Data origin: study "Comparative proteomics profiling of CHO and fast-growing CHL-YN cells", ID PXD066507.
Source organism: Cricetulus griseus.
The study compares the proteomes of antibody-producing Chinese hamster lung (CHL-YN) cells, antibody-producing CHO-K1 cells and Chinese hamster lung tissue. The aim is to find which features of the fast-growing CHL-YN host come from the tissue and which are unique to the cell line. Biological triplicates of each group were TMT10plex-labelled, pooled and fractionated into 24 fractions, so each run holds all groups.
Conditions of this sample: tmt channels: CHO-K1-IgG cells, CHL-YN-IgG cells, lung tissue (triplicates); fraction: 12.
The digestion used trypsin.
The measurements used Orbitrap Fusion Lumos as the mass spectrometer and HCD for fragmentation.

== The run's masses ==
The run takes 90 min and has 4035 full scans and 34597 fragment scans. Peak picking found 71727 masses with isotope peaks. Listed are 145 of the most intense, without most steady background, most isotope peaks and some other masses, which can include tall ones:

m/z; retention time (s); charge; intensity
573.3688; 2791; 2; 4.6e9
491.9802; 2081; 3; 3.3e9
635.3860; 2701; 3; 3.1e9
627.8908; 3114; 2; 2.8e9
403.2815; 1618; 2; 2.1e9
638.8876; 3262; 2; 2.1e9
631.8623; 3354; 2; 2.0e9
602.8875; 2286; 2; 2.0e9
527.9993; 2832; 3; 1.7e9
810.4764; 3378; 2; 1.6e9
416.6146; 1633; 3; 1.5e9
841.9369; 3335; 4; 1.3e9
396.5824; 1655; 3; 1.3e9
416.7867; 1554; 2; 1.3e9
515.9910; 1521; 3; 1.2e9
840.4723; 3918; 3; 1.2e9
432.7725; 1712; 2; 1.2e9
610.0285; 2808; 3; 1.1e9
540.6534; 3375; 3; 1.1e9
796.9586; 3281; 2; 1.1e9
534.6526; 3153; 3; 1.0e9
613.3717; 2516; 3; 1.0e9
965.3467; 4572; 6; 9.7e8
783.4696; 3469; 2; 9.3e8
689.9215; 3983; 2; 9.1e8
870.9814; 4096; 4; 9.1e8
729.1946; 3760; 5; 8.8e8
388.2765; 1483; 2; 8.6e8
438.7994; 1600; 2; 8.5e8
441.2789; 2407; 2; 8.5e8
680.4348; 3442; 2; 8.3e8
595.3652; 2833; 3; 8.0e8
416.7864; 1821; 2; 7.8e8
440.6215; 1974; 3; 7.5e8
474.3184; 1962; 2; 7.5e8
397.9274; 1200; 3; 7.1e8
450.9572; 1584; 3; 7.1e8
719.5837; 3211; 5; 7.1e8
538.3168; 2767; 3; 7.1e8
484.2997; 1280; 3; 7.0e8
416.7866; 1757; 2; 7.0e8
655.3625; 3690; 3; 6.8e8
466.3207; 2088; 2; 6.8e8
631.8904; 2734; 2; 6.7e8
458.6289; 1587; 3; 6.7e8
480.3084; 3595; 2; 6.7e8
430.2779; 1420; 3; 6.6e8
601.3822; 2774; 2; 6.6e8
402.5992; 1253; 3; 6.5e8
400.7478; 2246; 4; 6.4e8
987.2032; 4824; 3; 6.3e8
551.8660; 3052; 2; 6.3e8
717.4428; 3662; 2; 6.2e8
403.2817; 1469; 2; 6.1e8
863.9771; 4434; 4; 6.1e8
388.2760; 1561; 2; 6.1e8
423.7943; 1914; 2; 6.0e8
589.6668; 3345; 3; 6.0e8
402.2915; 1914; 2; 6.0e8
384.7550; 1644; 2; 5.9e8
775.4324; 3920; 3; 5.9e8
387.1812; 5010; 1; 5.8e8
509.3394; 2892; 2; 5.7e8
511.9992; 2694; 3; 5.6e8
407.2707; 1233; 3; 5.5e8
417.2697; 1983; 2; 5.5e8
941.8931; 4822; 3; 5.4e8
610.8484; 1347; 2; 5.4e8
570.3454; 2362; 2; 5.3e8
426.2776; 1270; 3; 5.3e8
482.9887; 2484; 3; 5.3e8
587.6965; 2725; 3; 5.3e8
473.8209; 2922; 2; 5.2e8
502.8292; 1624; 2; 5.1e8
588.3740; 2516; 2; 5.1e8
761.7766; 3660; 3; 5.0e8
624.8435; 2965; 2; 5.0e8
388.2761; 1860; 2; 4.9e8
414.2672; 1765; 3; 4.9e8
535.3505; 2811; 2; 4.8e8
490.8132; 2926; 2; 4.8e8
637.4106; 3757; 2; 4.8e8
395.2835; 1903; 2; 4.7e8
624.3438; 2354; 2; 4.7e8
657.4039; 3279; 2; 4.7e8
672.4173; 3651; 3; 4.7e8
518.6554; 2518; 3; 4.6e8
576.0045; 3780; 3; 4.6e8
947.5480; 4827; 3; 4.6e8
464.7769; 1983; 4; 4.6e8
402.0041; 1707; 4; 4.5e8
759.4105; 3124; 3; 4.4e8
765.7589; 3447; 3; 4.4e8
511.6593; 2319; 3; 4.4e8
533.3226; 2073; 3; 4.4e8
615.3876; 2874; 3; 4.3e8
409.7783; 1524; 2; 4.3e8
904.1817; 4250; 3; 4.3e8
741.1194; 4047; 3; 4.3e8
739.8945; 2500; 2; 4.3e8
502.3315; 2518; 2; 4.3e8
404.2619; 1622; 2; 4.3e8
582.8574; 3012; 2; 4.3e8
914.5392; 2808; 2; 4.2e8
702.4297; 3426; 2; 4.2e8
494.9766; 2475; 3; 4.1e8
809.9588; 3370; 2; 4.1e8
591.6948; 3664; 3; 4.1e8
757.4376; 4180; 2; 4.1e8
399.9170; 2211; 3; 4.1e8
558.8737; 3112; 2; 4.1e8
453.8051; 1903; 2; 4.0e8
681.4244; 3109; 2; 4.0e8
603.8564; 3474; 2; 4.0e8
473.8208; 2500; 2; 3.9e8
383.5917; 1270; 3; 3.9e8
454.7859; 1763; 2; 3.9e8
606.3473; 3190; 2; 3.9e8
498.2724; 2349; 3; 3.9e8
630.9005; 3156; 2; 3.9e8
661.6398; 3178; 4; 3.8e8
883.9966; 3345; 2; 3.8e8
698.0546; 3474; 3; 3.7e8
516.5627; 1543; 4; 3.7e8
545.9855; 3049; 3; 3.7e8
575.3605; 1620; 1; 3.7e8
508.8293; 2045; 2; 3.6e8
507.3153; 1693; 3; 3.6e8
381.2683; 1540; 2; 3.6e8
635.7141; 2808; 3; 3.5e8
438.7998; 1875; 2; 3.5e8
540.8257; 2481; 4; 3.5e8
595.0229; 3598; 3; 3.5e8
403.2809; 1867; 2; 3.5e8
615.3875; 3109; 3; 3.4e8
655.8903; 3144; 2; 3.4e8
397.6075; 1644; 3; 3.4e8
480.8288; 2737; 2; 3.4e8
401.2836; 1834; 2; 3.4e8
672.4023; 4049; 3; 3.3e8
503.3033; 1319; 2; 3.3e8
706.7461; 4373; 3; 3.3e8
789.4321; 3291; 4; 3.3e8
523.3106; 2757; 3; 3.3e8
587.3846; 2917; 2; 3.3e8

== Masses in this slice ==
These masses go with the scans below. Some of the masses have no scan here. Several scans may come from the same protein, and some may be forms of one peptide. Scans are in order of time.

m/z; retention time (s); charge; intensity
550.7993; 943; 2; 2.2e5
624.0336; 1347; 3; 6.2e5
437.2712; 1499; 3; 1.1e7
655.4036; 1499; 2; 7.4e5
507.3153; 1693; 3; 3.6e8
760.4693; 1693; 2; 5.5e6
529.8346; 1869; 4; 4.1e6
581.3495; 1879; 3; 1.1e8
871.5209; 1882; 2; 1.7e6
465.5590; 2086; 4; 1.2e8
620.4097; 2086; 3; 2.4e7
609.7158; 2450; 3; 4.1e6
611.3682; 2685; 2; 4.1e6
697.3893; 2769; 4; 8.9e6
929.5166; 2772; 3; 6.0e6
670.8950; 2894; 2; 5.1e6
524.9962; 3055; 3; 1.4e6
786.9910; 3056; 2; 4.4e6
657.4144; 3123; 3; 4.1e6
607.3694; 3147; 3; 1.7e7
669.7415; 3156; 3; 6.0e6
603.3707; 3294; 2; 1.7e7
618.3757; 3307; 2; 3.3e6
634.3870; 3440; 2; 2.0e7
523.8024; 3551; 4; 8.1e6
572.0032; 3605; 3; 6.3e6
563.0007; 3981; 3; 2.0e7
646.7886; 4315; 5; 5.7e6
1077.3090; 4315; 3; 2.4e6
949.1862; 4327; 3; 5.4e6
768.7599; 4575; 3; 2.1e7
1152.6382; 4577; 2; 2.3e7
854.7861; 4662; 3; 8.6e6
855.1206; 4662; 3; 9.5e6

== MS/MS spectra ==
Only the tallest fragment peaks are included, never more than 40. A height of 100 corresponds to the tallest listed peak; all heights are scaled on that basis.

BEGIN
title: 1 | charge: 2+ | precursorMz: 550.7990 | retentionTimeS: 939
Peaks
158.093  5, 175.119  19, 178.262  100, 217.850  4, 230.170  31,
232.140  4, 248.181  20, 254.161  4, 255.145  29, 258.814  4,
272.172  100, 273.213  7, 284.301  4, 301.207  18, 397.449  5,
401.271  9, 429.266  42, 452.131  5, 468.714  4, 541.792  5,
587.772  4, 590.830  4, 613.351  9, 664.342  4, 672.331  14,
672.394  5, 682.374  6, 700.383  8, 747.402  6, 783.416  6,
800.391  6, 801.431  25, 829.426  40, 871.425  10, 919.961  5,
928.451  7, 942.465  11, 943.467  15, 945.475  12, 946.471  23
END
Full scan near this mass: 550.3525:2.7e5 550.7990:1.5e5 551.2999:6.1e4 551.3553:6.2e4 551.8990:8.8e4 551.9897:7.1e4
Rank 1: (tmt)-AQPSSEPR (prob. 99%)
Source protein: Kinesin-like protein (Kif18b, A0A9J7GF06)
Assigned peaks: [(158.093, "y1-NH3"), (175.119, "y1"), (230.170, "tag ion"), (254.161, "y2-H2O"), (255.145, "y2-NH3"), (272.172, "y2"), (273.213, "a1"), (301.207, "b1"), (401.271, "a2"), (429.266, "b2"), (541.792, "precursor-H2O²⁺"), (613.351, "b4"), (672.331, "y6"), (682.374, "b5-H2O"), (700.383, "b5"), (800.391, "y7"), (801.431, "a6"), (829.426, "b6")]

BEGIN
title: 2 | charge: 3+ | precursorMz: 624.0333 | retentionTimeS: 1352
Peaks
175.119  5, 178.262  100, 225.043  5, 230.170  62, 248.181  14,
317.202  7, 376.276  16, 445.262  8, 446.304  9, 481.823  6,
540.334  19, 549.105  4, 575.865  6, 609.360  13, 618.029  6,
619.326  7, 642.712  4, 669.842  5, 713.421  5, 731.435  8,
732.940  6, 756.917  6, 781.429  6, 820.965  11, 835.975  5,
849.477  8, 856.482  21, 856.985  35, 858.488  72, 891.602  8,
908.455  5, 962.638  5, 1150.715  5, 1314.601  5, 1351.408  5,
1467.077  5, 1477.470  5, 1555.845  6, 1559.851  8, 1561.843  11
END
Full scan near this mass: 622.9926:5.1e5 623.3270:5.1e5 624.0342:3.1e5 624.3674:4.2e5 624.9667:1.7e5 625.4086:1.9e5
Rank 1: (tmt)-SQSSTSTAGTK(tmt)K(tmt) (prob. 99%)
Source protein: DNA topoisomerase 2-alpha (TOP2A, P41515)
Assigned peaks: [(230.170, "tag ion"), (317.202, "b1"), (376.276, "y1"), (445.262, "b2"), (446.304, "y4²⁺"), (481.823, "y5²⁺"), (575.865, "y7²⁺"), (618.029, "precursor-H2O³⁺"), (619.326, "b4"), (713.421, "y10²⁺"), (891.602, "y4"), (908.455, "b7"), (962.638, "y5"), (1150.715, "y7")]

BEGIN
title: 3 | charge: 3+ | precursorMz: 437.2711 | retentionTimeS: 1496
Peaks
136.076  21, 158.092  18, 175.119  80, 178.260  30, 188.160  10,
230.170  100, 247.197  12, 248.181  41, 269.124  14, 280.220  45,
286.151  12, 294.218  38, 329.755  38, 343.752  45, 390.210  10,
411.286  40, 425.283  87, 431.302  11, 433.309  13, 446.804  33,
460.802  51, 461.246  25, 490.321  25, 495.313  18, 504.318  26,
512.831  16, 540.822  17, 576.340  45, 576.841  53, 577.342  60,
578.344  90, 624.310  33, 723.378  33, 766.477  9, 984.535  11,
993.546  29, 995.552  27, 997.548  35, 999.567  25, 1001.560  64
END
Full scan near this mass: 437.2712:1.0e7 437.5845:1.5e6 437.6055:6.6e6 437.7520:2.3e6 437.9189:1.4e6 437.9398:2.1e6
Rank 1: (tmt)-K(tmt)VYASQR (prob. 99%)
Source protein: Large ribosomal subunit protein uL4 (Rpl4, A0A9J7FZF7)
Assigned peaks: [(136.076, "immonium Y"), (158.092, "y1-NH3"), (175.119, "y1"), (230.170, "tag ion"), (286.151, "y2-NH3"), (294.218, "b1²⁺"), (343.752, "b2²⁺"), (390.210, "y3"), (425.283, "b3²⁺"), (460.802, "b4²⁺"), (461.246, "y4"), (495.313, "b5-H2O²⁺"), (504.318, "b5²⁺"), (624.310, "y5"), (723.378, "y6")]

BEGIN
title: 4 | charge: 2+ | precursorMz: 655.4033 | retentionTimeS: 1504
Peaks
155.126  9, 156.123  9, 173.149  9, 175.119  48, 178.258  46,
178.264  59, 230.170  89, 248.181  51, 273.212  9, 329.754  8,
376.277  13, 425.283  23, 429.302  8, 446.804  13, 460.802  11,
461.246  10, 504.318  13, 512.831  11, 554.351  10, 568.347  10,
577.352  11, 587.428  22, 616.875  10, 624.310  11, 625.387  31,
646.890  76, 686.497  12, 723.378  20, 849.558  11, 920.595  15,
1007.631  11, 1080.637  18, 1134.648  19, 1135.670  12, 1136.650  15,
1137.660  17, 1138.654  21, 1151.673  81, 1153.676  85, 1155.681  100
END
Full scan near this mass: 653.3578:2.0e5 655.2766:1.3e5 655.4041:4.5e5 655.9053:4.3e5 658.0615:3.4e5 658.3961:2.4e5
The same neutral mass as scan 3, at another charge and at about the same time. Recurring here: that scan's b4²⁺, b5²⁺, y1, y4, y5 and y6.
Rank 1: (tmt)-K(tmt)VYASQR (prob. 99%)
Source protein: Large ribosomal subunit protein uL4 (Rpl4, A0A9J7FZF7)
Assigned peaks: [(175.119, "y1"), (230.170, "tag ion"), (460.802, "b4²⁺"), (461.246, "y4"), (504.318, "b5²⁺"), (568.347, "b6²⁺"), (587.428, "b1"), (624.310, "y5"), (646.890, "precursor-NH3²⁺"), (686.497, "b2"), (723.378, "y6"), (849.558, "b3"), (920.595, "b4"), (1007.631, "b5")]

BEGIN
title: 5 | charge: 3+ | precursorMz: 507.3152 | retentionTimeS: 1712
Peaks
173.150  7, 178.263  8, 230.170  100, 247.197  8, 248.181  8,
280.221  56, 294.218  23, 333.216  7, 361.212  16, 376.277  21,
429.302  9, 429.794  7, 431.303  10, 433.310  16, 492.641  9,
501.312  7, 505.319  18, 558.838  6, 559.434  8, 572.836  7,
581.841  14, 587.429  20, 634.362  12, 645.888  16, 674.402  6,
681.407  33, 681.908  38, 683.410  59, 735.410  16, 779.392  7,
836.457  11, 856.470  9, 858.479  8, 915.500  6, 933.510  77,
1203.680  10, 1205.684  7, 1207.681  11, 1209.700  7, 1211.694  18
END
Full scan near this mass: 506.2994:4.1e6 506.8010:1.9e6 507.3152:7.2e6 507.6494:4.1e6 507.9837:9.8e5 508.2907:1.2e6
Rank 1: (tmt)-K(tmt)PTTEEK(tmt) (prob. 99%)
Source protein: Large ribosomal subunit protein uL4 (Rpl4, A0A9J7FZF7)
Assigned peaks: [(230.170, "tag ion"), (294.218, "b1²⁺"), (376.277, "y1"), (501.312, "precursor-H2O³⁺"), (505.319, "y2"), (559.434, "a1"), (572.836, "b6²⁺"), (587.429, "b1"), (634.362, "y3"), (735.410, "y4"), (836.457, "y5"), (915.500, "y6-H2O"), (933.510, "y6")]

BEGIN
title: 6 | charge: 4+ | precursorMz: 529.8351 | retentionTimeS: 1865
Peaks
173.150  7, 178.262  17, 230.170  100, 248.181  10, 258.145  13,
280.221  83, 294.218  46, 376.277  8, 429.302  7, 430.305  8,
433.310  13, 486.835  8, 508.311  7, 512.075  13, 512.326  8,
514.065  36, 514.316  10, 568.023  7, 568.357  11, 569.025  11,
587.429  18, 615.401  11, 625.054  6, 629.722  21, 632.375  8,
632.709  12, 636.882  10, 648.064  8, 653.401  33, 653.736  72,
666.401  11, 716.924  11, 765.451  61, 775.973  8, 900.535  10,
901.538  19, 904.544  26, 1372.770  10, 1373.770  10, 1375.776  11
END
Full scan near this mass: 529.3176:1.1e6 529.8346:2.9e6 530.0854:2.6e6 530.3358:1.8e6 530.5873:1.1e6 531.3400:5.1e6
Rank 1: (tmt)-K(tmt)PTTEEK(tmt)K(tmt)PAA (prob. 99%)
Source protein: Large ribosomal subunit protein uL4 (Rpl4, A0A9J7FZF7)
Assigned peaks: [(230.170, "tag ion"), (258.145, "y3"), (294.218, "b1²⁺"), (486.835, "y5²⁺"), (508.311, "b5²⁺"), (587.429, "b1"), (615.401, "y4"), (666.401, "y8²⁺"), (716.924, "y9²⁺"), (765.451, "y10²⁺")]

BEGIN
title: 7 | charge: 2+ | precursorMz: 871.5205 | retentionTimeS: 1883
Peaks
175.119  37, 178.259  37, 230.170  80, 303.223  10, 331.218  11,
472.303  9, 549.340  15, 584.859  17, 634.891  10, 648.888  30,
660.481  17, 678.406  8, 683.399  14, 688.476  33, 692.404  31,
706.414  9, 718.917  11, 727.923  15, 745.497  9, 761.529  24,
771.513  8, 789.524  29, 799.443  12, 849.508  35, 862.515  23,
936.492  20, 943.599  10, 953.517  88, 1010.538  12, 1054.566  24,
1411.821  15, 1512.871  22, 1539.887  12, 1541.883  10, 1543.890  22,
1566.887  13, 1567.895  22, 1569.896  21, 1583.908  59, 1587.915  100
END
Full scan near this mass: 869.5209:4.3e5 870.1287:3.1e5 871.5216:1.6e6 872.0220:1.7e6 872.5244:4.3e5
Rank 1: (tmt)-TK(tmt)TPGPGAQSALR (prob. 99%)
Source protein: Small ribosomal subunit protein uS11 (RPS14, P62265)
Assigned peaks: [(175.119, "y1"), (230.170, "tag ion"), (303.223, "a1"), (331.218, "b1"), (549.340, "b7²⁺"), (584.859, "b8²⁺"), (648.888, "b9²⁺"), (660.481, "a2"), (683.399, "b10-H2O²⁺"), (688.476, "b2"), (692.404, "b10²⁺"), (706.414, "y12²⁺"), (718.917, "b11-H2O²⁺"), (727.923, "b11²⁺"), (761.529, "a3"), (771.513, "b3-H2O"), (789.524, "b3"), (799.443, "y8"), (862.515, "precursor-H2O²⁺"), (936.492, "y10-NH3"), (943.599, "b5"), (953.517, "y10"), (1054.566, "y11"), (1411.821, "y12")]

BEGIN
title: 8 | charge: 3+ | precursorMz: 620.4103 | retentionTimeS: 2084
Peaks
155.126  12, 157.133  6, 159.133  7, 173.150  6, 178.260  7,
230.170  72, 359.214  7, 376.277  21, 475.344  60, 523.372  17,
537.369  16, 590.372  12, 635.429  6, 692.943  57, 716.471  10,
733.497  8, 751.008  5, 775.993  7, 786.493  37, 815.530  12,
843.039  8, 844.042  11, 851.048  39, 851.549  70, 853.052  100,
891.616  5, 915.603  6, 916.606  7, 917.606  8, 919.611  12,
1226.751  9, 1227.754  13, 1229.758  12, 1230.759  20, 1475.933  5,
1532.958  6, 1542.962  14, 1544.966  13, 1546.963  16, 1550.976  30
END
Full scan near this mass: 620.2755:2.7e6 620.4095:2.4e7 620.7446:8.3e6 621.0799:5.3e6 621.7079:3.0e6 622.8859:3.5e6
Rank 1: (tmt)-EK(tmt)K(tmt)PVDVK(tmt) (prob. 99%)
Source protein: Large ribosomal subunit protein uL4 (Rpl4, A0A9J7FZF7)
Assigned peaks: [(230.170, "tag ion"), (359.214, "b1"), (376.277, "y1"), (475.344, "y2"), (537.369, "b3²⁺"), (590.372, "y3"), (635.429, "b5²⁺"), (692.943, "b6²⁺"), (716.471, "b2"), (751.008, "y7²⁺"), (786.493, "y5")]

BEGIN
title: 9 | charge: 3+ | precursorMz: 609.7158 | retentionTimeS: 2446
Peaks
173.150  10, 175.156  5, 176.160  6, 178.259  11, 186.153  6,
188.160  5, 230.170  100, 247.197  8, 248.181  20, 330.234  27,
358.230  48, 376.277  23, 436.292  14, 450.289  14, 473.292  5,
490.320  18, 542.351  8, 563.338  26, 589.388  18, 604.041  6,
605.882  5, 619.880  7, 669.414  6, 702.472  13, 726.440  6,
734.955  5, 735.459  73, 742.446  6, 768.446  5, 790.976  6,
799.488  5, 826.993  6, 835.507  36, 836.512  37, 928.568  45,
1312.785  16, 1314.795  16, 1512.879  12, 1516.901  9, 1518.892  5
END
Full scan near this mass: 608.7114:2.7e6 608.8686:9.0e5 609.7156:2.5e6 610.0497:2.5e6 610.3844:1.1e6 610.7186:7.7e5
Rank 1: (tmt)-QPSK(tmt)PEIVNK(tmt) (prob. 99%)
Source protein: CD166 antigen (Alcam, G3HRF8)
Assigned peaks: [(230.170, "tag ion"), (330.234, "a1"), (358.230, "b1"), (376.277, "y1"), (450.289, "b4²⁺"), (473.292, "y2-NH3"), (490.320, "y2"), (542.351, "int(PSK(tmt))"), (563.338, "b6²⁺"), (589.388, "y3"), (604.041, "precursor-NH3³⁺"), (619.880, "b7²⁺"), (669.414, "b8²⁺"), (702.472, "y4"), (726.440, "b9²⁺"), (735.459, "y9²⁺"), (768.446, "int(PSK(tmt)PE)"), (928.568, "y6")]

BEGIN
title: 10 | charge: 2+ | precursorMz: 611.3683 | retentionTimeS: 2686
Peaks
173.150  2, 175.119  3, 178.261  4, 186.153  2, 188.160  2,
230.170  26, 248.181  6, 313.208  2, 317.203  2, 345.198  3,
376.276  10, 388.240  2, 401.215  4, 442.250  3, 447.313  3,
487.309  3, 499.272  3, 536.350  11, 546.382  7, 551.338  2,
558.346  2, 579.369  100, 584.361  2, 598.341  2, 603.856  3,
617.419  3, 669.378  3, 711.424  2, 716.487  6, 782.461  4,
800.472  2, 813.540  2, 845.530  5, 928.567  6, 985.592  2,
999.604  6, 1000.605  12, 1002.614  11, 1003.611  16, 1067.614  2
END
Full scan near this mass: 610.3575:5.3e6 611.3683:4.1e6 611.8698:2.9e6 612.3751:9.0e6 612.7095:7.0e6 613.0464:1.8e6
Rank 1: (tmt)-M(ox)EGIGLK(tmt) (prob. 60%) / (tmt)-M(ox)ELGVAK(tmt) (prob. 30%)
Another sequence also explains some of the peaks.
Source protein: PRA1 family protein (Arl6ip5, G3GS61), if the peptide is right
Assigned peaks (first sequence): [(230.170, "tag ion"), (376.276, "y1"), (442.250, "b2-CH4SO"), (499.272, "b3-CH4SO"), (546.382, "y3"), (579.369, "precursor-CH4SO²⁺"), (669.378, "b5-CH4SO"), (716.487, "y5"), (782.461, "b6-CH4SO"), (845.530, "y6")]

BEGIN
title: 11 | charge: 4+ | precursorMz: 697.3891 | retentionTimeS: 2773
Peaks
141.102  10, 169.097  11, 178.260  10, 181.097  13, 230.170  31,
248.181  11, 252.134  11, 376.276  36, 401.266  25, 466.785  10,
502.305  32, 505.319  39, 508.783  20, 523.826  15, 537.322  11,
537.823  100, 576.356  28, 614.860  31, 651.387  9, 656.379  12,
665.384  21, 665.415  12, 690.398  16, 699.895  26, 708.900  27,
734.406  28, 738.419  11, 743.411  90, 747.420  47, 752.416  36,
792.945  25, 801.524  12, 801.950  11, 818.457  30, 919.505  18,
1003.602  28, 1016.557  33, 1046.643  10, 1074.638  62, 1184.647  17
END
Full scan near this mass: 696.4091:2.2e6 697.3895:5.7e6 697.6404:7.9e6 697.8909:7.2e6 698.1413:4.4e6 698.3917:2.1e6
Rank 1: (tmt)-VK(tmt)DMAAPGTSSVPAPTAGNAEK(tmt) (prob. 99%)
Source protein: Probable ATP-dependent RNA helicase DDX46 (I79_003884, G3H160)
Assigned peaks: [(141.102, "int(AP-CO)"), (169.097, "int(AP)"), (230.170, "tag ion"), (376.276, "y1"), (401.266, "b3²⁺"), (466.785, "b4²⁺"), (502.305, "b5²⁺"), (505.319, "y2"), (508.783, "y8²⁺"), (537.823, "b6²⁺"), (576.356, "y3"), (614.860, "b8²⁺"), (656.379, "b9-H2O²⁺"), (665.384, "b9²⁺"), (690.398, "y4"), (699.895, "b10-H2O²⁺"), (708.900, "b10²⁺"), (743.411, "b11-H2O²⁺"), (747.420, "y5"), (752.416, "b11²⁺"), (792.945, "b12-H2O²⁺"), (801.524, "b3"), (801.950, "b12²⁺"), (818.457, "y6"), (919.505, "y7"), (1003.602, "b5"), (1016.557, "y8"), (1046.643, "a6"), (1074.638, "b6"), (1184.647, "y10")]

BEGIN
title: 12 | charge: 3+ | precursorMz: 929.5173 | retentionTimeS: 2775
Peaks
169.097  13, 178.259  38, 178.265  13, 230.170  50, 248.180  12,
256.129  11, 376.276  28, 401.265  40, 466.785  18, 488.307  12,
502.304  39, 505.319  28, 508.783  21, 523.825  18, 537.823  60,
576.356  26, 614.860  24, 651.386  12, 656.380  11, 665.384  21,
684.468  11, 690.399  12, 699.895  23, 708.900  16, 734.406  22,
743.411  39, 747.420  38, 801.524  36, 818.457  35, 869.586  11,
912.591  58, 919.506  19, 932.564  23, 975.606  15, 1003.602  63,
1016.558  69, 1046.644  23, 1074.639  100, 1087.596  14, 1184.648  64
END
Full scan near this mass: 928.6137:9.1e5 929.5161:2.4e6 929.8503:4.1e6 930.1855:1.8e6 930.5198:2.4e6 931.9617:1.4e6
Same neutral mass as scan 11, in a different charge state and at about the same time. Shared peaks include scan 11's y3, y4, y5, y6, y7, y8, y8²⁺ and y10.
Rank 1: (tmt)-VK(tmt)DMAAPGTSSVPAPTAGNAEK(tmt) (prob. 99%)
Source protein: Probable ATP-dependent RNA helicase DDX46 (I79_003884, G3H160)
Assigned peaks: [(169.097, "int(AP)"), (230.170, "tag ion"), (256.129, "int(PGT)"), (376.276, "y1"), (401.265, "b3²⁺"), (466.785, "b4²⁺"), (502.304, "b5²⁺"), (505.319, "y2"), (508.783, "y8²⁺"), (537.823, "b6²⁺"), (576.356, "y3"), (614.860, "b8²⁺"), (656.380, "b9-H2O²⁺"), (665.384, "b9²⁺"), (690.399, "y4"), (699.895, "b10-H2O²⁺"), (708.900, "b10²⁺"), (743.411, "b11-H2O²⁺"), (747.420, "y5"), (801.524, "b3"), (818.457, "y6"), (919.506, "y7"), (932.564, "b4"), (975.606, "a5"), (1003.602, "b5"), (1016.558, "y8"), (1046.644, "a6"), (1074.639, "b6"), (1087.596, "y9"), (1184.648, "y10")]

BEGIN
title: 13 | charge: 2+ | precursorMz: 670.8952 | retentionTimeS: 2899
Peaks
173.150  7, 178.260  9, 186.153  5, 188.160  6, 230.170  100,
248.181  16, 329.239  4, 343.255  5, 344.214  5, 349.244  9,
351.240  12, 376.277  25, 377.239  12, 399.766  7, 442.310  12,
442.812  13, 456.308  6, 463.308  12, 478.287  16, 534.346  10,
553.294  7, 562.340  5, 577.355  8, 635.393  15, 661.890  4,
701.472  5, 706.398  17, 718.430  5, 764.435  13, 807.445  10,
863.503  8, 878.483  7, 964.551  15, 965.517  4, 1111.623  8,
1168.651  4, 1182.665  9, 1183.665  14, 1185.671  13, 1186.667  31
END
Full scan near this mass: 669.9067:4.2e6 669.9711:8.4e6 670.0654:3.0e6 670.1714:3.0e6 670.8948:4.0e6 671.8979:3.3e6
Rank 1: (tmt)-FTVETASK(tmt) (prob. 99%)
Source protein: DNA topoisomerase 2-alpha (TOP2A, P41515)
Assigned peaks: [(230.170, "tag ion"), (349.244, "a1"), (376.277, "y1"), (377.239, "b1"), (463.308, "y2"), (478.287, "b2"), (534.346, "y3"), (577.355, "b3"), (635.393, "y4"), (661.890, "precursor-H2O²⁺"), (706.398, "b4"), (764.435, "y5"), (807.445, "b5"), (863.503, "y6"), (878.483, "b6"), (964.551, "y7"), (965.517, "b7")]

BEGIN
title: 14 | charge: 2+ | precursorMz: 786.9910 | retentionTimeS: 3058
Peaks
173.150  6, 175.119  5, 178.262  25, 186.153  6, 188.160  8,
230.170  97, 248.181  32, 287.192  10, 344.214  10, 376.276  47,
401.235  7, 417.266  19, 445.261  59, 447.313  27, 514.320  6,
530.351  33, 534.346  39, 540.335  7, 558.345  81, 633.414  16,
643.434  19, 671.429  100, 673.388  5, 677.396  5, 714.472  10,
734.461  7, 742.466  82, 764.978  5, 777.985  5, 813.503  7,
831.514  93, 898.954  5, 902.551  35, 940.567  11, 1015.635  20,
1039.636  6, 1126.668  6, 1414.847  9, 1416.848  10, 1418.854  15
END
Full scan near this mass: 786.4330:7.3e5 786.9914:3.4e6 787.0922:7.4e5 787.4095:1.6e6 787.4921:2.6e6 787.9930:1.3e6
Rank 1: (tmt)-GGTILAPTVSAK(tmt) (prob. 99%)
Source protein: Probable ATP-dependent RNA helicase DDX46 (I79_003884, G3H160)
Assigned peaks: [(230.170, "tag ion"), (287.192, "b1"), (344.214, "b2"), (376.276, "y1"), (417.266, "a3"), (445.261, "b3"), (447.313, "y2"), (530.351, "a4"), (534.346, "y3"), (540.335, "b4-H2O"), (558.345, "b4"), (633.414, "y4"), (643.434, "a5"), (671.429, "b5"), (714.472, "a6"), (734.461, "y5"), (742.466, "b6"), (777.985, "precursor-H2O²⁺"), (813.503, "y6-H2O"), (831.514, "y6"), (902.551, "y7"), (940.567, "b8"), (1015.635, "y8"), (1039.636, "b9"), (1126.668, "b10")]

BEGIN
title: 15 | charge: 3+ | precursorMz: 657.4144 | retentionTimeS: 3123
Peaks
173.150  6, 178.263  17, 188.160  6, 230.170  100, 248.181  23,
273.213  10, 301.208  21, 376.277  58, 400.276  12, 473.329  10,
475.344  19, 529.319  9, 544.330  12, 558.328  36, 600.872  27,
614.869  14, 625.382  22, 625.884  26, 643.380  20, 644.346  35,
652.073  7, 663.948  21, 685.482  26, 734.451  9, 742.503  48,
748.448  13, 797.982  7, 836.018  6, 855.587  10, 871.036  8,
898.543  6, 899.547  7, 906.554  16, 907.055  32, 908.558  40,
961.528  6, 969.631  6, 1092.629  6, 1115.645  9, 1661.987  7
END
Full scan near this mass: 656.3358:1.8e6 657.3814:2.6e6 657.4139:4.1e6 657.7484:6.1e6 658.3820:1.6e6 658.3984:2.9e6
Rank 1: (tmt)-AVEDK(tmt)NIGPLVK(tmt) (prob. 99%)
Source protein: NADH-ubiquinone oxidoreductase 75 kDa subunit, mitochondrial (Ndufs1, G3HDL7)
Assigned peaks: [(230.170, "tag ion"), (273.213, "a1"), (301.208, "b1"), (376.277, "y1"), (400.276, "b2"), (475.344, "y2"), (529.319, "b3"), (558.328, "b6²⁺"), (614.869, "b7²⁺"), (643.380, "b8²⁺"), (644.346, "b4"), (663.948, "y8²⁺"), (685.482, "y4"), (742.503, "y5"), (748.448, "b10²⁺"), (797.982, "b11²⁺"), (855.587, "y6"), (969.631, "y7"), (1115.645, "b6")]

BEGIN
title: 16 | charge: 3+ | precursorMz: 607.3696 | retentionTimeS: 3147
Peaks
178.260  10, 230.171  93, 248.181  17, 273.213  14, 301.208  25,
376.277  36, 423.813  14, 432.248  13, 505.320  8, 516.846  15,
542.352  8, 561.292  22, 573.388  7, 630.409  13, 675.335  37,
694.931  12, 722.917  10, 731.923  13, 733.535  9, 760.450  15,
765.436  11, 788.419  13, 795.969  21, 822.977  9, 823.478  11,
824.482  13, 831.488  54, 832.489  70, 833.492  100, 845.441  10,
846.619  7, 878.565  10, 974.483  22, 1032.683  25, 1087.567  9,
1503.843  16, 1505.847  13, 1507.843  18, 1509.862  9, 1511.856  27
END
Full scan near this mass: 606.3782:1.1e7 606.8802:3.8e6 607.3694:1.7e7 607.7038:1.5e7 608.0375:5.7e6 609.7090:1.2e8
Rank 1: (tmt)-AMENIGELK(tmt)K(tmt) (prob. 99%)
Source protein: Probable ATP-dependent RNA helicase DDX46 (I79_003884, G3H160)
Assigned peaks: [(230.171, "tag ion"), (273.213, "a1"), (301.208, "b1"), (376.277, "y1"), (423.813, "y3²⁺"), (432.248, "b2"), (516.846, "y5²⁺"), (561.292, "b3"), (573.388, "y6²⁺"), (630.409, "y7²⁺"), (675.335, "b4"), (694.931, "y8²⁺"), (722.917, "b9²⁺"), (733.535, "y2"), (760.450, "y9²⁺"), (788.419, "b5"), (845.441, "b6"), (846.619, "y3"), (974.483, "b7"), (1032.683, "y5"), (1087.567, "b8")]

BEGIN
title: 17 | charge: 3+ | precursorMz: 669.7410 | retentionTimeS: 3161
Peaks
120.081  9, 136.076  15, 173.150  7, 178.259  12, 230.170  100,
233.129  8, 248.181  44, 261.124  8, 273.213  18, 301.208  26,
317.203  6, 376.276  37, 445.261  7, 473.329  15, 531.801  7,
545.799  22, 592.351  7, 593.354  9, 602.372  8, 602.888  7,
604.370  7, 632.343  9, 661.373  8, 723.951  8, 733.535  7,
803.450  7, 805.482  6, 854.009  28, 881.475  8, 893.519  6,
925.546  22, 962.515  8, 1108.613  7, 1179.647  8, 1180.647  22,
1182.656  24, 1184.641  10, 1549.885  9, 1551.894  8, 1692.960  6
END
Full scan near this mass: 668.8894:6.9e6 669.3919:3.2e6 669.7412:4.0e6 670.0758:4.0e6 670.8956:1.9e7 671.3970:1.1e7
Rank 1: (tmt)-APYLETEQLK(tmt)K(tmt) (prob. 99%)
Source protein: CD166 antigen (Alcam, G3HRF8)
Assigned peaks: [(136.076, "immonium Y"), (230.170, "tag ion"), (273.213, "a1"), (301.208, "b1"), (376.276, "y1"), (602.888, "y6²⁺"), (723.951, "y8²⁺"), (733.535, "y2"), (803.450, "b5"), (805.482, "y9²⁺"), (854.009, "y10²⁺")]

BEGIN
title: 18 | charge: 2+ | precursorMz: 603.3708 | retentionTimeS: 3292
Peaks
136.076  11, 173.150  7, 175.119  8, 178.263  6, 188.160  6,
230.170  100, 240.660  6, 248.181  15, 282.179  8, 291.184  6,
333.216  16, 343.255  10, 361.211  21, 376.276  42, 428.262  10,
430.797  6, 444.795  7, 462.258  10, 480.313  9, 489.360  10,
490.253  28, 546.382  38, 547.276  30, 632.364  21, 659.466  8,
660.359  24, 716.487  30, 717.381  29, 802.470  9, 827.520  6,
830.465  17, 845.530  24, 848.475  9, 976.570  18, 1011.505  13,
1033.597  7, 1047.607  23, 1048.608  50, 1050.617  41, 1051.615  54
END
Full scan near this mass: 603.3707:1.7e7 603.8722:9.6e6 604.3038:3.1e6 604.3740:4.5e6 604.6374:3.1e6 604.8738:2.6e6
Rank 1: (tmt)-MEGIGLK(tmt) (prob. 99%)
Source protein: PRA1 family protein (Arl6ip5, G3GS61)
Assigned peaks: [(230.170, "tag ion"), (333.216, "a1"), (361.211, "b1"), (376.276, "y1"), (462.258, "a2"), (489.360, "y2"), (490.253, "b2"), (546.382, "y3"), (547.276, "b3"), (632.364, "a4"), (659.466, "y4"), (660.359, "b4"), (716.487, "y5"), (717.381, "b5"), (802.470, "a6"), (827.520, "y6-H2O"), (830.465, "b6"), (845.530, "y6")]

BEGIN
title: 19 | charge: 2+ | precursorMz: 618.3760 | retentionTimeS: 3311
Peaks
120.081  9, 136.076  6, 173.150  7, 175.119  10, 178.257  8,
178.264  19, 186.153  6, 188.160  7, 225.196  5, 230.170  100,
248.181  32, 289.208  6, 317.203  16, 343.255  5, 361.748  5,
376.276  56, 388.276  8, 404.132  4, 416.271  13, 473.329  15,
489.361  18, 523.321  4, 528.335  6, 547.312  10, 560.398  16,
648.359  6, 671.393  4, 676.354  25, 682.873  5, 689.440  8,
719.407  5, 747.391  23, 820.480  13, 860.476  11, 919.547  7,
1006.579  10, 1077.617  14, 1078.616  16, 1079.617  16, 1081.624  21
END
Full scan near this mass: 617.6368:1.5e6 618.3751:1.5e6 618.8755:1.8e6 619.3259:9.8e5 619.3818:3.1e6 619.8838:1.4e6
Rank 1: (tmt)-SVMEALK(tmt) (prob. 99%)
Source protein: Ribosome-recycling factor, mitochondrial (Mrrf, A0A9J7GAW3)
Assigned peaks: [(230.170, "tag ion"), (289.208, "a1"), (317.203, "b1"), (376.276, "y1"), (388.276, "a2"), (416.271, "b2"), (489.361, "y2"), (547.312, "b3"), (560.398, "y3"), (648.359, "a4"), (676.354, "b4"), (689.440, "y4"), (747.391, "b5"), (820.480, "y5"), (860.476, "b6"), (919.547, "y6")]

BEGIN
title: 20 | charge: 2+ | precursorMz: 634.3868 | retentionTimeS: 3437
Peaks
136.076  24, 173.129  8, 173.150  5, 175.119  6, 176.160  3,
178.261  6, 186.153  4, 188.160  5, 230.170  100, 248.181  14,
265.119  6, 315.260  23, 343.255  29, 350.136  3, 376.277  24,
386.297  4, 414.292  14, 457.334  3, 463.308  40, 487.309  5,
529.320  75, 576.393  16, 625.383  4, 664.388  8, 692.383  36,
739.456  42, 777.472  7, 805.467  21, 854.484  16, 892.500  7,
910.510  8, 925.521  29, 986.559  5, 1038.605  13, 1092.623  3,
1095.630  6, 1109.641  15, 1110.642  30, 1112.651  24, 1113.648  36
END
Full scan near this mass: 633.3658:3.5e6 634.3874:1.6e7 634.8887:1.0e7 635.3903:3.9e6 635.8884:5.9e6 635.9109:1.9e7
Rank 1: (tmt)-LADYISK(tmt) (prob. 99%)
Source protein: PRA1 family protein (Arl6ip5, G3GS61)
Assigned peaks: [(136.076, "immonium Y"), (230.170, "tag ion"), (315.260, "a1"), (343.255, "b1"), (350.136, "int(ADY)"), (376.277, "y1"), (386.297, "a2"), (414.292, "b2"), (463.308, "y2"), (529.320, "b3"), (576.393, "y3"), (625.383, "precursor-H2O²⁺"), (664.388, "a4"), (692.383, "b4"), (739.456, "y4"), (777.472, "a5"), (805.467, "b5"), (854.484, "y5"), (892.500, "b6"), (925.521, "y6")]

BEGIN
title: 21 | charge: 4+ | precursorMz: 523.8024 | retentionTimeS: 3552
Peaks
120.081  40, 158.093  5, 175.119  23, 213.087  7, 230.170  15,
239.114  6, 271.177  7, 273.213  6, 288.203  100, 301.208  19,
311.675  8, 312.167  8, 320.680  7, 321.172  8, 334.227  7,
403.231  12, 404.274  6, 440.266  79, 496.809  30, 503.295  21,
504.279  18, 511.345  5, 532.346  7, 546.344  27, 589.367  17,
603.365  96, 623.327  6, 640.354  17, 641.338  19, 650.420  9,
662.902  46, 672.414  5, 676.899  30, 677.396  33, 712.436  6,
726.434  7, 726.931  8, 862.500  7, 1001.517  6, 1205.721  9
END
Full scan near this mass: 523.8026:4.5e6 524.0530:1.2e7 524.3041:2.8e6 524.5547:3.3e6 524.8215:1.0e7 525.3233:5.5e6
Rank 1: (tmt)-APIRPDIVNFVHTN(deam)LR (prob. 99%)
Source protein: Large ribosomal subunit protein uL4 (Rpl4, A0A9J7FZF7)
Assigned peaks: [(120.081, "immonium F"), (158.093, "y1-NH3"), (175.119, "y1"), (213.087, "int(PD)"), (230.170, "tag ion"), (239.114, "int(HT)"), (271.177, "y2-NH3"), (273.213, "a1"), (288.203, "y2"), (301.208, "b1"), (312.167, "y5-H2O²⁺"), (321.172, "y5²⁺"), (334.227, "b4²⁺"), (403.231, "y3"), (440.266, "b6²⁺"), (496.809, "b7²⁺"), (504.279, "y4"), (511.345, "b3"), (546.344, "b8²⁺"), (603.365, "b9²⁺"), (623.327, "y5-H2O"), (641.338, "y5"), (650.420, "b4-NH3"), (676.899, "b10²⁺"), (677.396, "b10²⁺ isotope"), (726.434, "b11²⁺"), (726.931, "b11²⁺ isotope"), (862.500, "b6-NH3"), (1001.517, "y8"), (1205.721, "b9")]

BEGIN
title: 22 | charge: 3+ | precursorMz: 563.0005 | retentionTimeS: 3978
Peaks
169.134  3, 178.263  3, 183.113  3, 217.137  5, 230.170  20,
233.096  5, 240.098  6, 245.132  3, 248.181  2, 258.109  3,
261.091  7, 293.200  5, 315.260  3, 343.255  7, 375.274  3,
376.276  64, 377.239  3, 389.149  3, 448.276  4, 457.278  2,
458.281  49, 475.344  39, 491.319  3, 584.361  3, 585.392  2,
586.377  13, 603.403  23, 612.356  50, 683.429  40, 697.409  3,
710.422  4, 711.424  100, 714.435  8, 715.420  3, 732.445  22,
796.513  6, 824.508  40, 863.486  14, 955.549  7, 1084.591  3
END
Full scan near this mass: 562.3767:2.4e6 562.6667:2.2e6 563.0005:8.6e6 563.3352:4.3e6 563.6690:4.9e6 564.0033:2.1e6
Rank 1: (tmt)-LDPGVIMEQVK(tmt) (prob. 99%)
Source protein: Mitochondrial import inner membrane translocase subunit (Timm13, A0A3L7HHK7)
Assigned peaks: [(217.137, "int(IM-CO)"), (230.170, "tag ion"), (233.096, "int(ME-CO)"), (240.098, "int(EQ-H2O)"), (245.132, "int(IM)"), (258.109, "int(EQ)"), (261.091, "int(ME)"), (315.260, "a1"), (343.255, "b1"), (376.276, "y1"), (389.149, "int(MEQ)"), (458.281, "b2"), (475.344, "y2"), (584.361, "a4"), (585.392, "y3-H2O"), (586.377, "y3-NH3"), (603.403, "y3"), (612.356, "b4"), (683.429, "a5"), (711.424, "b5"), (714.435, "y4-H2O"), (715.420, "y4-NH3"), (732.445, "y4"), (796.513, "a6"), (824.508, "b6"), (863.486, "y5"), (955.549, "b7"), (1084.591, "b8")]

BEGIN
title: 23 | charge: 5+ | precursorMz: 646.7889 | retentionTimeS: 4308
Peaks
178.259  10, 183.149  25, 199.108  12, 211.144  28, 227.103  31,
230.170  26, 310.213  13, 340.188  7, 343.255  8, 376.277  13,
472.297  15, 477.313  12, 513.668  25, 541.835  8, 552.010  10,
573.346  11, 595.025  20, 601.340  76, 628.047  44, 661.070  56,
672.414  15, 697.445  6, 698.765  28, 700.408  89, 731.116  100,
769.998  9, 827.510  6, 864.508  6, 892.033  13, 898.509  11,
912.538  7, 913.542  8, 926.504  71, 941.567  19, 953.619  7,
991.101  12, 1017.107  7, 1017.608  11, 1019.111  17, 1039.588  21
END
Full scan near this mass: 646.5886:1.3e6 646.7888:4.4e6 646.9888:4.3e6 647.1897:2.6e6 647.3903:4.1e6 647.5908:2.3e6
Rank 1: (tmt)-IEEVPELPLVVEDK(tmt)VEGYK(tmt)K(tmt) (prob. 99%)
Source protein: Large ribosomal subunit protein uL4 (Rpl4, A0A9J7FZF7)
Assigned peaks: [(183.149, "int(LP-CO)"), (199.108, "int(PE-CO)"), (211.144, "int(LP)"), (227.103, "int(PE)"), (230.170, "tag ion"), (310.213, "int(PLV)"), (340.188, "int(PEL)"), (343.255, "b1"), (376.277, "y1"), (472.297, "b2"), (477.313, "y4²⁺"), (513.668, "y7³⁺"), (541.835, "y5²⁺"), (552.010, "y8³⁺"), (573.346, "a3"), (595.025, "y9³⁺"), (601.340, "b3"), (628.047, "y10³⁺"), (661.070, "y11³⁺"), (672.414, "a4"), (698.765, "y12³⁺"), (700.408, "b4"), (731.116, "y13³⁺"), (769.998, "y7²⁺"), (827.510, "y8²⁺"), (892.033, "y9²⁺"), (898.509, "a6"), (926.504, "b6"), (941.567, "y10²⁺"), (953.619, "y4"), (991.101, "y11²⁺"), (1039.588, "b7")]

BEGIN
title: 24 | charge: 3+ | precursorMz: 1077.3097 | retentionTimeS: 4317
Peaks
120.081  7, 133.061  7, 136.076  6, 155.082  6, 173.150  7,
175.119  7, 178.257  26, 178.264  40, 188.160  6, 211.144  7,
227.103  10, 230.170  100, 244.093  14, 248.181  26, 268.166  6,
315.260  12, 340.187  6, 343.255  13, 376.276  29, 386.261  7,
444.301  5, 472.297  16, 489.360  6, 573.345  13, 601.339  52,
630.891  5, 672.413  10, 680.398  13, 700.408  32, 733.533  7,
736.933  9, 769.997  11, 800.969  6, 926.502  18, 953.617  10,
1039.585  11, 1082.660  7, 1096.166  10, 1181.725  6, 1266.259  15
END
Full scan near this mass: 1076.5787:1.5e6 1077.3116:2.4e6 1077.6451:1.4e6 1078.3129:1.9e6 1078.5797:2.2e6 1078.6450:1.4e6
Same neutral mass as scan 23, at another charge and at about the same time. The peaks in common include that scan's b2, b3, b4, b6, b7, y1, y4 and y7²⁺.
Rank 1: (tmt)-IEEVPELPLVVEDK(tmt)VEGYK(tmt)K(tmt) (prob. 99%)
Source protein: Large ribosomal subunit protein uL4 (Rpl4, A0A9J7FZF7)
Assigned peaks: [(136.076, "immonium Y"), (211.144, "int(LP)"), (227.103, "int(PE)"), (230.170, "tag ion"), (315.260, "a1"), (340.187, "int(PEL)"), (343.255, "b1"), (376.276, "y1"), (444.301, "a2"), (472.297, "b2"), (573.345, "a3"), (601.339, "b3"), (672.413, "a4"), (700.408, "b4"), (733.533, "y2"), (769.997, "y7²⁺"), (926.502, "b6"), (953.617, "y4"), (1039.585, "b7"), (1082.660, "y5"), (1096.166, "y13²⁺"), (1181.725, "y6")]

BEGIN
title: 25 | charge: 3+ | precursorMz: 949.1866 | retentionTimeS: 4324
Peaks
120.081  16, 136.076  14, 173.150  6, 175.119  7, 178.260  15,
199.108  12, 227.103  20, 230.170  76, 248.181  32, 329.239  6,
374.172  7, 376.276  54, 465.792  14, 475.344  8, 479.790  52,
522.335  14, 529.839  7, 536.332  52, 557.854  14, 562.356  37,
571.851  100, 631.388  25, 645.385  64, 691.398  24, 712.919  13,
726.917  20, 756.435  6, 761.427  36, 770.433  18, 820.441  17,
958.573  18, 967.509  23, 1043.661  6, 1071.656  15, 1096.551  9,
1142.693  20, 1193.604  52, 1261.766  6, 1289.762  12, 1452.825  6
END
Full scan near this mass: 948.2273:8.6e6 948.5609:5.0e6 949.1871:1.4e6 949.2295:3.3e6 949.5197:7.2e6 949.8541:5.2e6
Rank 1: (tmt)-NK(tmt)QELAFYSLPEFEEWK(tmt) (prob. 99%)
Source protein: DNA topoisomerase 2-alpha (TOP2A, P41515)
Assigned peaks: [(120.081, "immonium F"), (136.076, "immonium Y"), (199.108, "int(PE-CO)"), (227.103, "int(PE)"), (230.170, "tag ion"), (374.172, "int(PEF)"), (376.276, "y1"), (479.790, "b4²⁺"), (536.332, "b5²⁺"), (562.356, "y2"), (571.851, "b6²⁺"), (645.385, "b7²⁺"), (691.398, "y3"), (726.917, "b8²⁺"), (761.427, "b9-H2O²⁺"), (770.433, "b9²⁺"), (820.441, "y4"), (958.573, "b4"), (967.509, "y5"), (1043.661, "a5"), (1071.656, "b5"), (1096.551, "y6"), (1142.693, "b6"), (1193.604, "y7"), (1261.766, "a7"), (1289.762, "b7"), (1452.825, "b8")]

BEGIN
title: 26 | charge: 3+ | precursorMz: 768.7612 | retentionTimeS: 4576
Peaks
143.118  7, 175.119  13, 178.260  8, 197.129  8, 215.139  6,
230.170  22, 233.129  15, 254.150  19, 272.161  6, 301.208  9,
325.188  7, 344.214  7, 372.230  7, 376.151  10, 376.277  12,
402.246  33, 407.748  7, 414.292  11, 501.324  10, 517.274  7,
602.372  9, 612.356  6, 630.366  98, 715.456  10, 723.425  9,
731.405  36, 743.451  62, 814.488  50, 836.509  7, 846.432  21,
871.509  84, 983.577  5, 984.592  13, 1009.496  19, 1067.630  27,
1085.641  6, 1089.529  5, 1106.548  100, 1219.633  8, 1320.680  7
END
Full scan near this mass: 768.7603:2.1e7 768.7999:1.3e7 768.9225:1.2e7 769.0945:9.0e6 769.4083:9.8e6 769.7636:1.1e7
Rank 1: (tmt)-ALSEIAGLTLPYDTLDQVR (prob. 70%) / (tmt)-ALSEIAGLTLPYDLTDQVR (prob. 25%)
These differ by one swap of neighbours.
Source protein: NADH-ubiquinone oxidoreductase 75 kDa subunit, mitochondrial (Ndufs1, G3HDL7), if the peptide is right
Assigned peaks (first sequence): [(175.119, "y1"), (197.129, "int(LT-H2O)"), (215.139, "int(LT)"), (230.170, "tag ion"), (254.150, "int(GLT-H2O)"), (272.161, "int(GLT)"), (301.208, "b1"), (376.151, "int(PYD)"), (402.246, "y3"), (414.292, "b2"), (501.324, "b3"), (517.274, "y4"), (602.372, "a4"), (612.356, "b4-H2O"), (630.366, "b4"), (715.456, "a5"), (731.405, "y6"), (743.451, "b5"), (814.488, "b6"), (846.432, "y7"), (871.509, "b7"), (984.592, "b8"), (1009.496, "y8"), (1067.630, "b9-H2O"), (1085.641, "b9"), (1089.529, "y9-NH3"), (1106.548, "y9"), (1219.633, "y10"), (1320.680, "y11")]

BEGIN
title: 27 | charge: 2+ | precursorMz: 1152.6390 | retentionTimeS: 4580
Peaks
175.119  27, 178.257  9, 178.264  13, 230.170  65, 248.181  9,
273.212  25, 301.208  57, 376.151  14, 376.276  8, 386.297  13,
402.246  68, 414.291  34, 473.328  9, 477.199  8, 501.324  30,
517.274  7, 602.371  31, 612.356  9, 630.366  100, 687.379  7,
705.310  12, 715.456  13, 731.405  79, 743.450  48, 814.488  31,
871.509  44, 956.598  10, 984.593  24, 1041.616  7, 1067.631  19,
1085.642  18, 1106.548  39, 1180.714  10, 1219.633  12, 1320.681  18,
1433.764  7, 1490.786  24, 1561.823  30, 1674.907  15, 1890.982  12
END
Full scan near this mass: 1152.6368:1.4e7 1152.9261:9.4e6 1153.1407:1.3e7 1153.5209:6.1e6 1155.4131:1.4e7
Rank 1: (tmt)-ALSEIAGLTLPYDTLDQVR (prob. 99%)
Source protein: NADH-ubiquinone oxidoreductase 75 kDa subunit, mitochondrial (Ndufs1, G3HDL7)
Assigned peaks: [(175.119, "y1"), (230.170, "tag ion"), (273.212, "a1"), (301.208, "b1"), (376.151, "int(PYD)"), (386.297, "a2"), (402.246, "y3"), (414.291, "b2"), (473.328, "a3"), (477.199, "int(PYDT)"), (501.324, "b3"), (517.274, "y4"), (602.371, "a4"), (612.356, "b4-H2O"), (630.366, "b4"), (705.310, "int(PYDTLD)"), (715.456, "a5"), (731.405, "y6"), (743.450, "b5"), (814.488, "b6"), (871.509, "b7"), (956.598, "a8"), (984.593, "b8"), (1067.631, "b9-H2O"), (1085.642, "b9"), (1106.548, "y9"), (1180.714, "b10-H2O"), (1219.633, "y10"), (1320.681, "y11"), (1433.764, "y12"), (1490.786, "y13"), (1561.823, "y14"), (1674.907, "b14"), (1890.982, "y17")]

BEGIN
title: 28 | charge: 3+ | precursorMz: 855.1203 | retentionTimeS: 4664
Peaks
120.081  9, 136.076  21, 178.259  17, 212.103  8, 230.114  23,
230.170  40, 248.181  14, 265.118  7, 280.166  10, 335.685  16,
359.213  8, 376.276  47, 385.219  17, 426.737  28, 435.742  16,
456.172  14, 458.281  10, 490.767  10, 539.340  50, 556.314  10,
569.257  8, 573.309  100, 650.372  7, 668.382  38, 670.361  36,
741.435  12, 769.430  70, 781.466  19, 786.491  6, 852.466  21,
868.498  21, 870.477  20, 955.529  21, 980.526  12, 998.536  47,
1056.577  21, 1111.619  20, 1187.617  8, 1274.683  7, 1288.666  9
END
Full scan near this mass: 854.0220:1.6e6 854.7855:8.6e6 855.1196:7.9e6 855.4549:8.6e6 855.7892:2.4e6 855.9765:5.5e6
Rank 1: (tmt)-EVDPVTQLYTMTSSLEYK(tmt) at M+1 (prob. 99%)
Source protein: CD166 antigen (Alcam, G3HRF8)
Assigned peaks: [(136.076, "immonium Y"), (212.103, "int(TQ-H2O)"), (230.114, "int(TQ)"), (230.170, "tag ion"), (265.118, "int(YT)"), (359.213, "b1"), (376.276, "y1"), (458.281, "b2"), (539.340, "y2"), (573.309, "b3"), (650.372, "y3-H2O"), (668.382, "y3"), (670.361, "b4"), (741.435, "a5"), (769.430, "b5"), (781.466, "y4"), (852.466, "b6-H2O"), (868.498, "y5"), (870.477, "b6"), (955.529, "y6"), (980.526, "b7-H2O"), (998.536, "b7"), (1056.577, "y7"), (1111.619, "b8"), (1187.617, "y8"), (1274.683, "b9"), (1288.666, "y9")]

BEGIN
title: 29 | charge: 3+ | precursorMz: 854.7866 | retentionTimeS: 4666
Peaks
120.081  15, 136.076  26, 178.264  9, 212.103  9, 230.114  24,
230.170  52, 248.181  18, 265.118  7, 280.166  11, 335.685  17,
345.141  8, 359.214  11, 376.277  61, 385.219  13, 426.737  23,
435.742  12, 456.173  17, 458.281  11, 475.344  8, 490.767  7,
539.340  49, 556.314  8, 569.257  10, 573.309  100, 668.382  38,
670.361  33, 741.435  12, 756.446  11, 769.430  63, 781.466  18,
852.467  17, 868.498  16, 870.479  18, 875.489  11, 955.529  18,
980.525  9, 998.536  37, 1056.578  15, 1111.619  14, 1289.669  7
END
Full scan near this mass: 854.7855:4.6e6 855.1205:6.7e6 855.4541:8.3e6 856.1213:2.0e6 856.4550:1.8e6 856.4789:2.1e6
Rank 1: (tmt)-EVDPVTQLYTMTSSLEYK(tmt) (prob. 99%)
Source protein: CD166 antigen (Alcam, G3HRF8)
Assigned peaks: [(136.076, "immonium Y"), (212.103, "int(TQ-H2O)"), (230.114, "int(TQ)"), (230.170, "tag ion"), (265.118, "int(YT)"), (359.214, "b1"), (376.277, "y1"), (458.281, "b2"), (539.340, "y2"), (573.309, "b3"), (668.382, "y3"), (670.361, "b4"), (741.435, "a5"), (769.430, "b5"), (781.466, "y4"), (852.467, "b6-H2O"), (868.498, "y5"), (870.479, "b6"), (955.529, "y6"), (980.525, "b7-H2O"), (998.536, "b7"), (1056.578, "y7"), (1111.619, "b8")]

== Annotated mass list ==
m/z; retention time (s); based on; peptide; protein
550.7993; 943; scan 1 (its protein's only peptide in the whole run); (tmt)-AQPSSEPR; Kif18b (rests on one peptide)
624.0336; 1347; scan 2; (tmt)-SQSSTSTAGTK(tmt)K(tmt); TOP2A
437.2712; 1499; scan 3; (tmt)-K(tmt)VYASQR; Rpl4
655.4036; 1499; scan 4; (tmt)-K(tmt)VYASQR; Rpl4
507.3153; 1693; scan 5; (tmt)-K(tmt)PTTEEK(tmt); Rpl4
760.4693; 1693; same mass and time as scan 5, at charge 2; (tmt)-K(tmt)PTTEEK(tmt); Rpl4
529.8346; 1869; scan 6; (tmt)-K(tmt)PTTEEK(tmt)K(tmt)PAA; Rpl4
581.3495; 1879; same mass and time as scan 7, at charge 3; (tmt)-TK(tmt)TPGPGAQSALR; RPS14
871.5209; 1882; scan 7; (tmt)-TK(tmt)TPGPGAQSALR; RPS14
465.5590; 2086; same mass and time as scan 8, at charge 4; (tmt)-EK(tmt)K(tmt)PVDVK(tmt); Rpl4
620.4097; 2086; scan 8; (tmt)-EK(tmt)K(tmt)PVDVK(tmt); Rpl4
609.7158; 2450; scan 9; (tmt)-QPSK(tmt)PEIVNK(tmt); Alcam
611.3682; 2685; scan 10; (tmt)-M(ox)EGIGLK(tmt) (uncertain); Arl6ip5, if the peptide is right
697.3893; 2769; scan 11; (tmt)-VK(tmt)DMAAPGTSSVPAPTAGNAEK(tmt); Probable ATP-dependent RNA helicase DDX46 (G3H160)
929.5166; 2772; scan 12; (tmt)-VK(tmt)DMAAPGTSSVPAPTAGNAEK(tmt); Probable ATP-dependent RNA helicase DDX46 (G3H160)
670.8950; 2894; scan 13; (tmt)-FTVETASK(tmt); TOP2A
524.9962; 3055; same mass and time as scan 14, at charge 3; (tmt)-GGTILAPTVSAK(tmt); Probable ATP-dependent RNA helicase DDX46 (G3H160)
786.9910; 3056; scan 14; (tmt)-GGTILAPTVSAK(tmt); Probable ATP-dependent RNA helicase DDX46 (G3H160)
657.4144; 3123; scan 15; (tmt)-AVEDK(tmt)NIGPLVK(tmt); Ndufs1
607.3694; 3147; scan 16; (tmt)-AMENIGELK(tmt)K(tmt); Probable ATP-dependent RNA helicase DDX46 (G3H160)
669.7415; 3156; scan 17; (tmt)-APYLETEQLK(tmt)K(tmt); Alcam
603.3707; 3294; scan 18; (tmt)-MEGIGLK(tmt); Arl6ip5
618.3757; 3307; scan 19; (tmt)-SVMEALK(tmt); Mrrf
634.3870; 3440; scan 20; (tmt)-LADYISK(tmt); Arl6ip5
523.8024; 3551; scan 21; (tmt)-APIRPDIVNFVHTN(deam)LR; Rpl4
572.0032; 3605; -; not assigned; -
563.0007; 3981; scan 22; (tmt)-LDPGVIMEQVK(tmt); Timm13
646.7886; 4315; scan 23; (tmt)-IEEVPELPLVVEDK(tmt)VEGYK(tmt)K(tmt); Rpl4
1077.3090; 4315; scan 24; (tmt)-IEEVPELPLVVEDK(tmt)VEGYK(tmt)K(tmt); Rpl4
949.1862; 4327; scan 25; (tmt)-NK(tmt)QELAFYSLPEFEEWK(tmt); TOP2A
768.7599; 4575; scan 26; (tmt)-ALSEIAGLTLPYDTLDQVR (uncertain); Ndufs1, if the peptide is right
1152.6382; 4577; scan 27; (tmt)-ALSEIAGLTLPYDTLDQVR; Ndufs1
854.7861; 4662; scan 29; (tmt)-EVDPVTQLYTMTSSLEYK(tmt); Alcam
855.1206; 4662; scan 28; (tmt)-EVDPVTQLYTMTSSLEYK(tmt) at M+1; Alcam

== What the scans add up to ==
- Scans 2, 13 and 25: 3 peptides of DNA topoisomerase 2-alpha (TOP2A, P41515). These scans cover residues 176-183, 582-598 and 1418-1429 of its 1526 residues.
- Scans 3, 4, 5, 6, 8, 21, 23 and 24: 6 peptides of Large ribosomal subunit protein uL4 (Rpl4, A0A9J7FZF7). These scans cover residues 30-45, 144-163, 182-188, 380-387 and 413-423 of its 423 residues.
- Scans 9, 17, 28 and 29: 3 peptides of CD166 antigen (Alcam, G3HRF8). These scans cover residues 133-153 and 191-208 of its 583 residues.
- Scans 11, 12, 14 and 16: 3 peptides of Probable ATP-dependent RNA helicase DDX46 (I79_003884, G3H160). These scans cover residues 319-328, 968-989 and 1024-1035 of its 1172 residues.
- Scans 15 and 27: 2 peptides of NADH-ubiquinone oxidoreductase 75 kDa subunit, mitochondrial (Ndufs1, G3HDL7). These scans cover residues 159-170 and 625-643 of its 727 residues. Scan 26 may belong here too.
- Scans 18 and 20: 2 peptides of PRA1 family protein (Arl6ip5, G3GS61). These scans cover residues 152-158 and 179-185 of its 188 residues. Scan 10 may belong here too.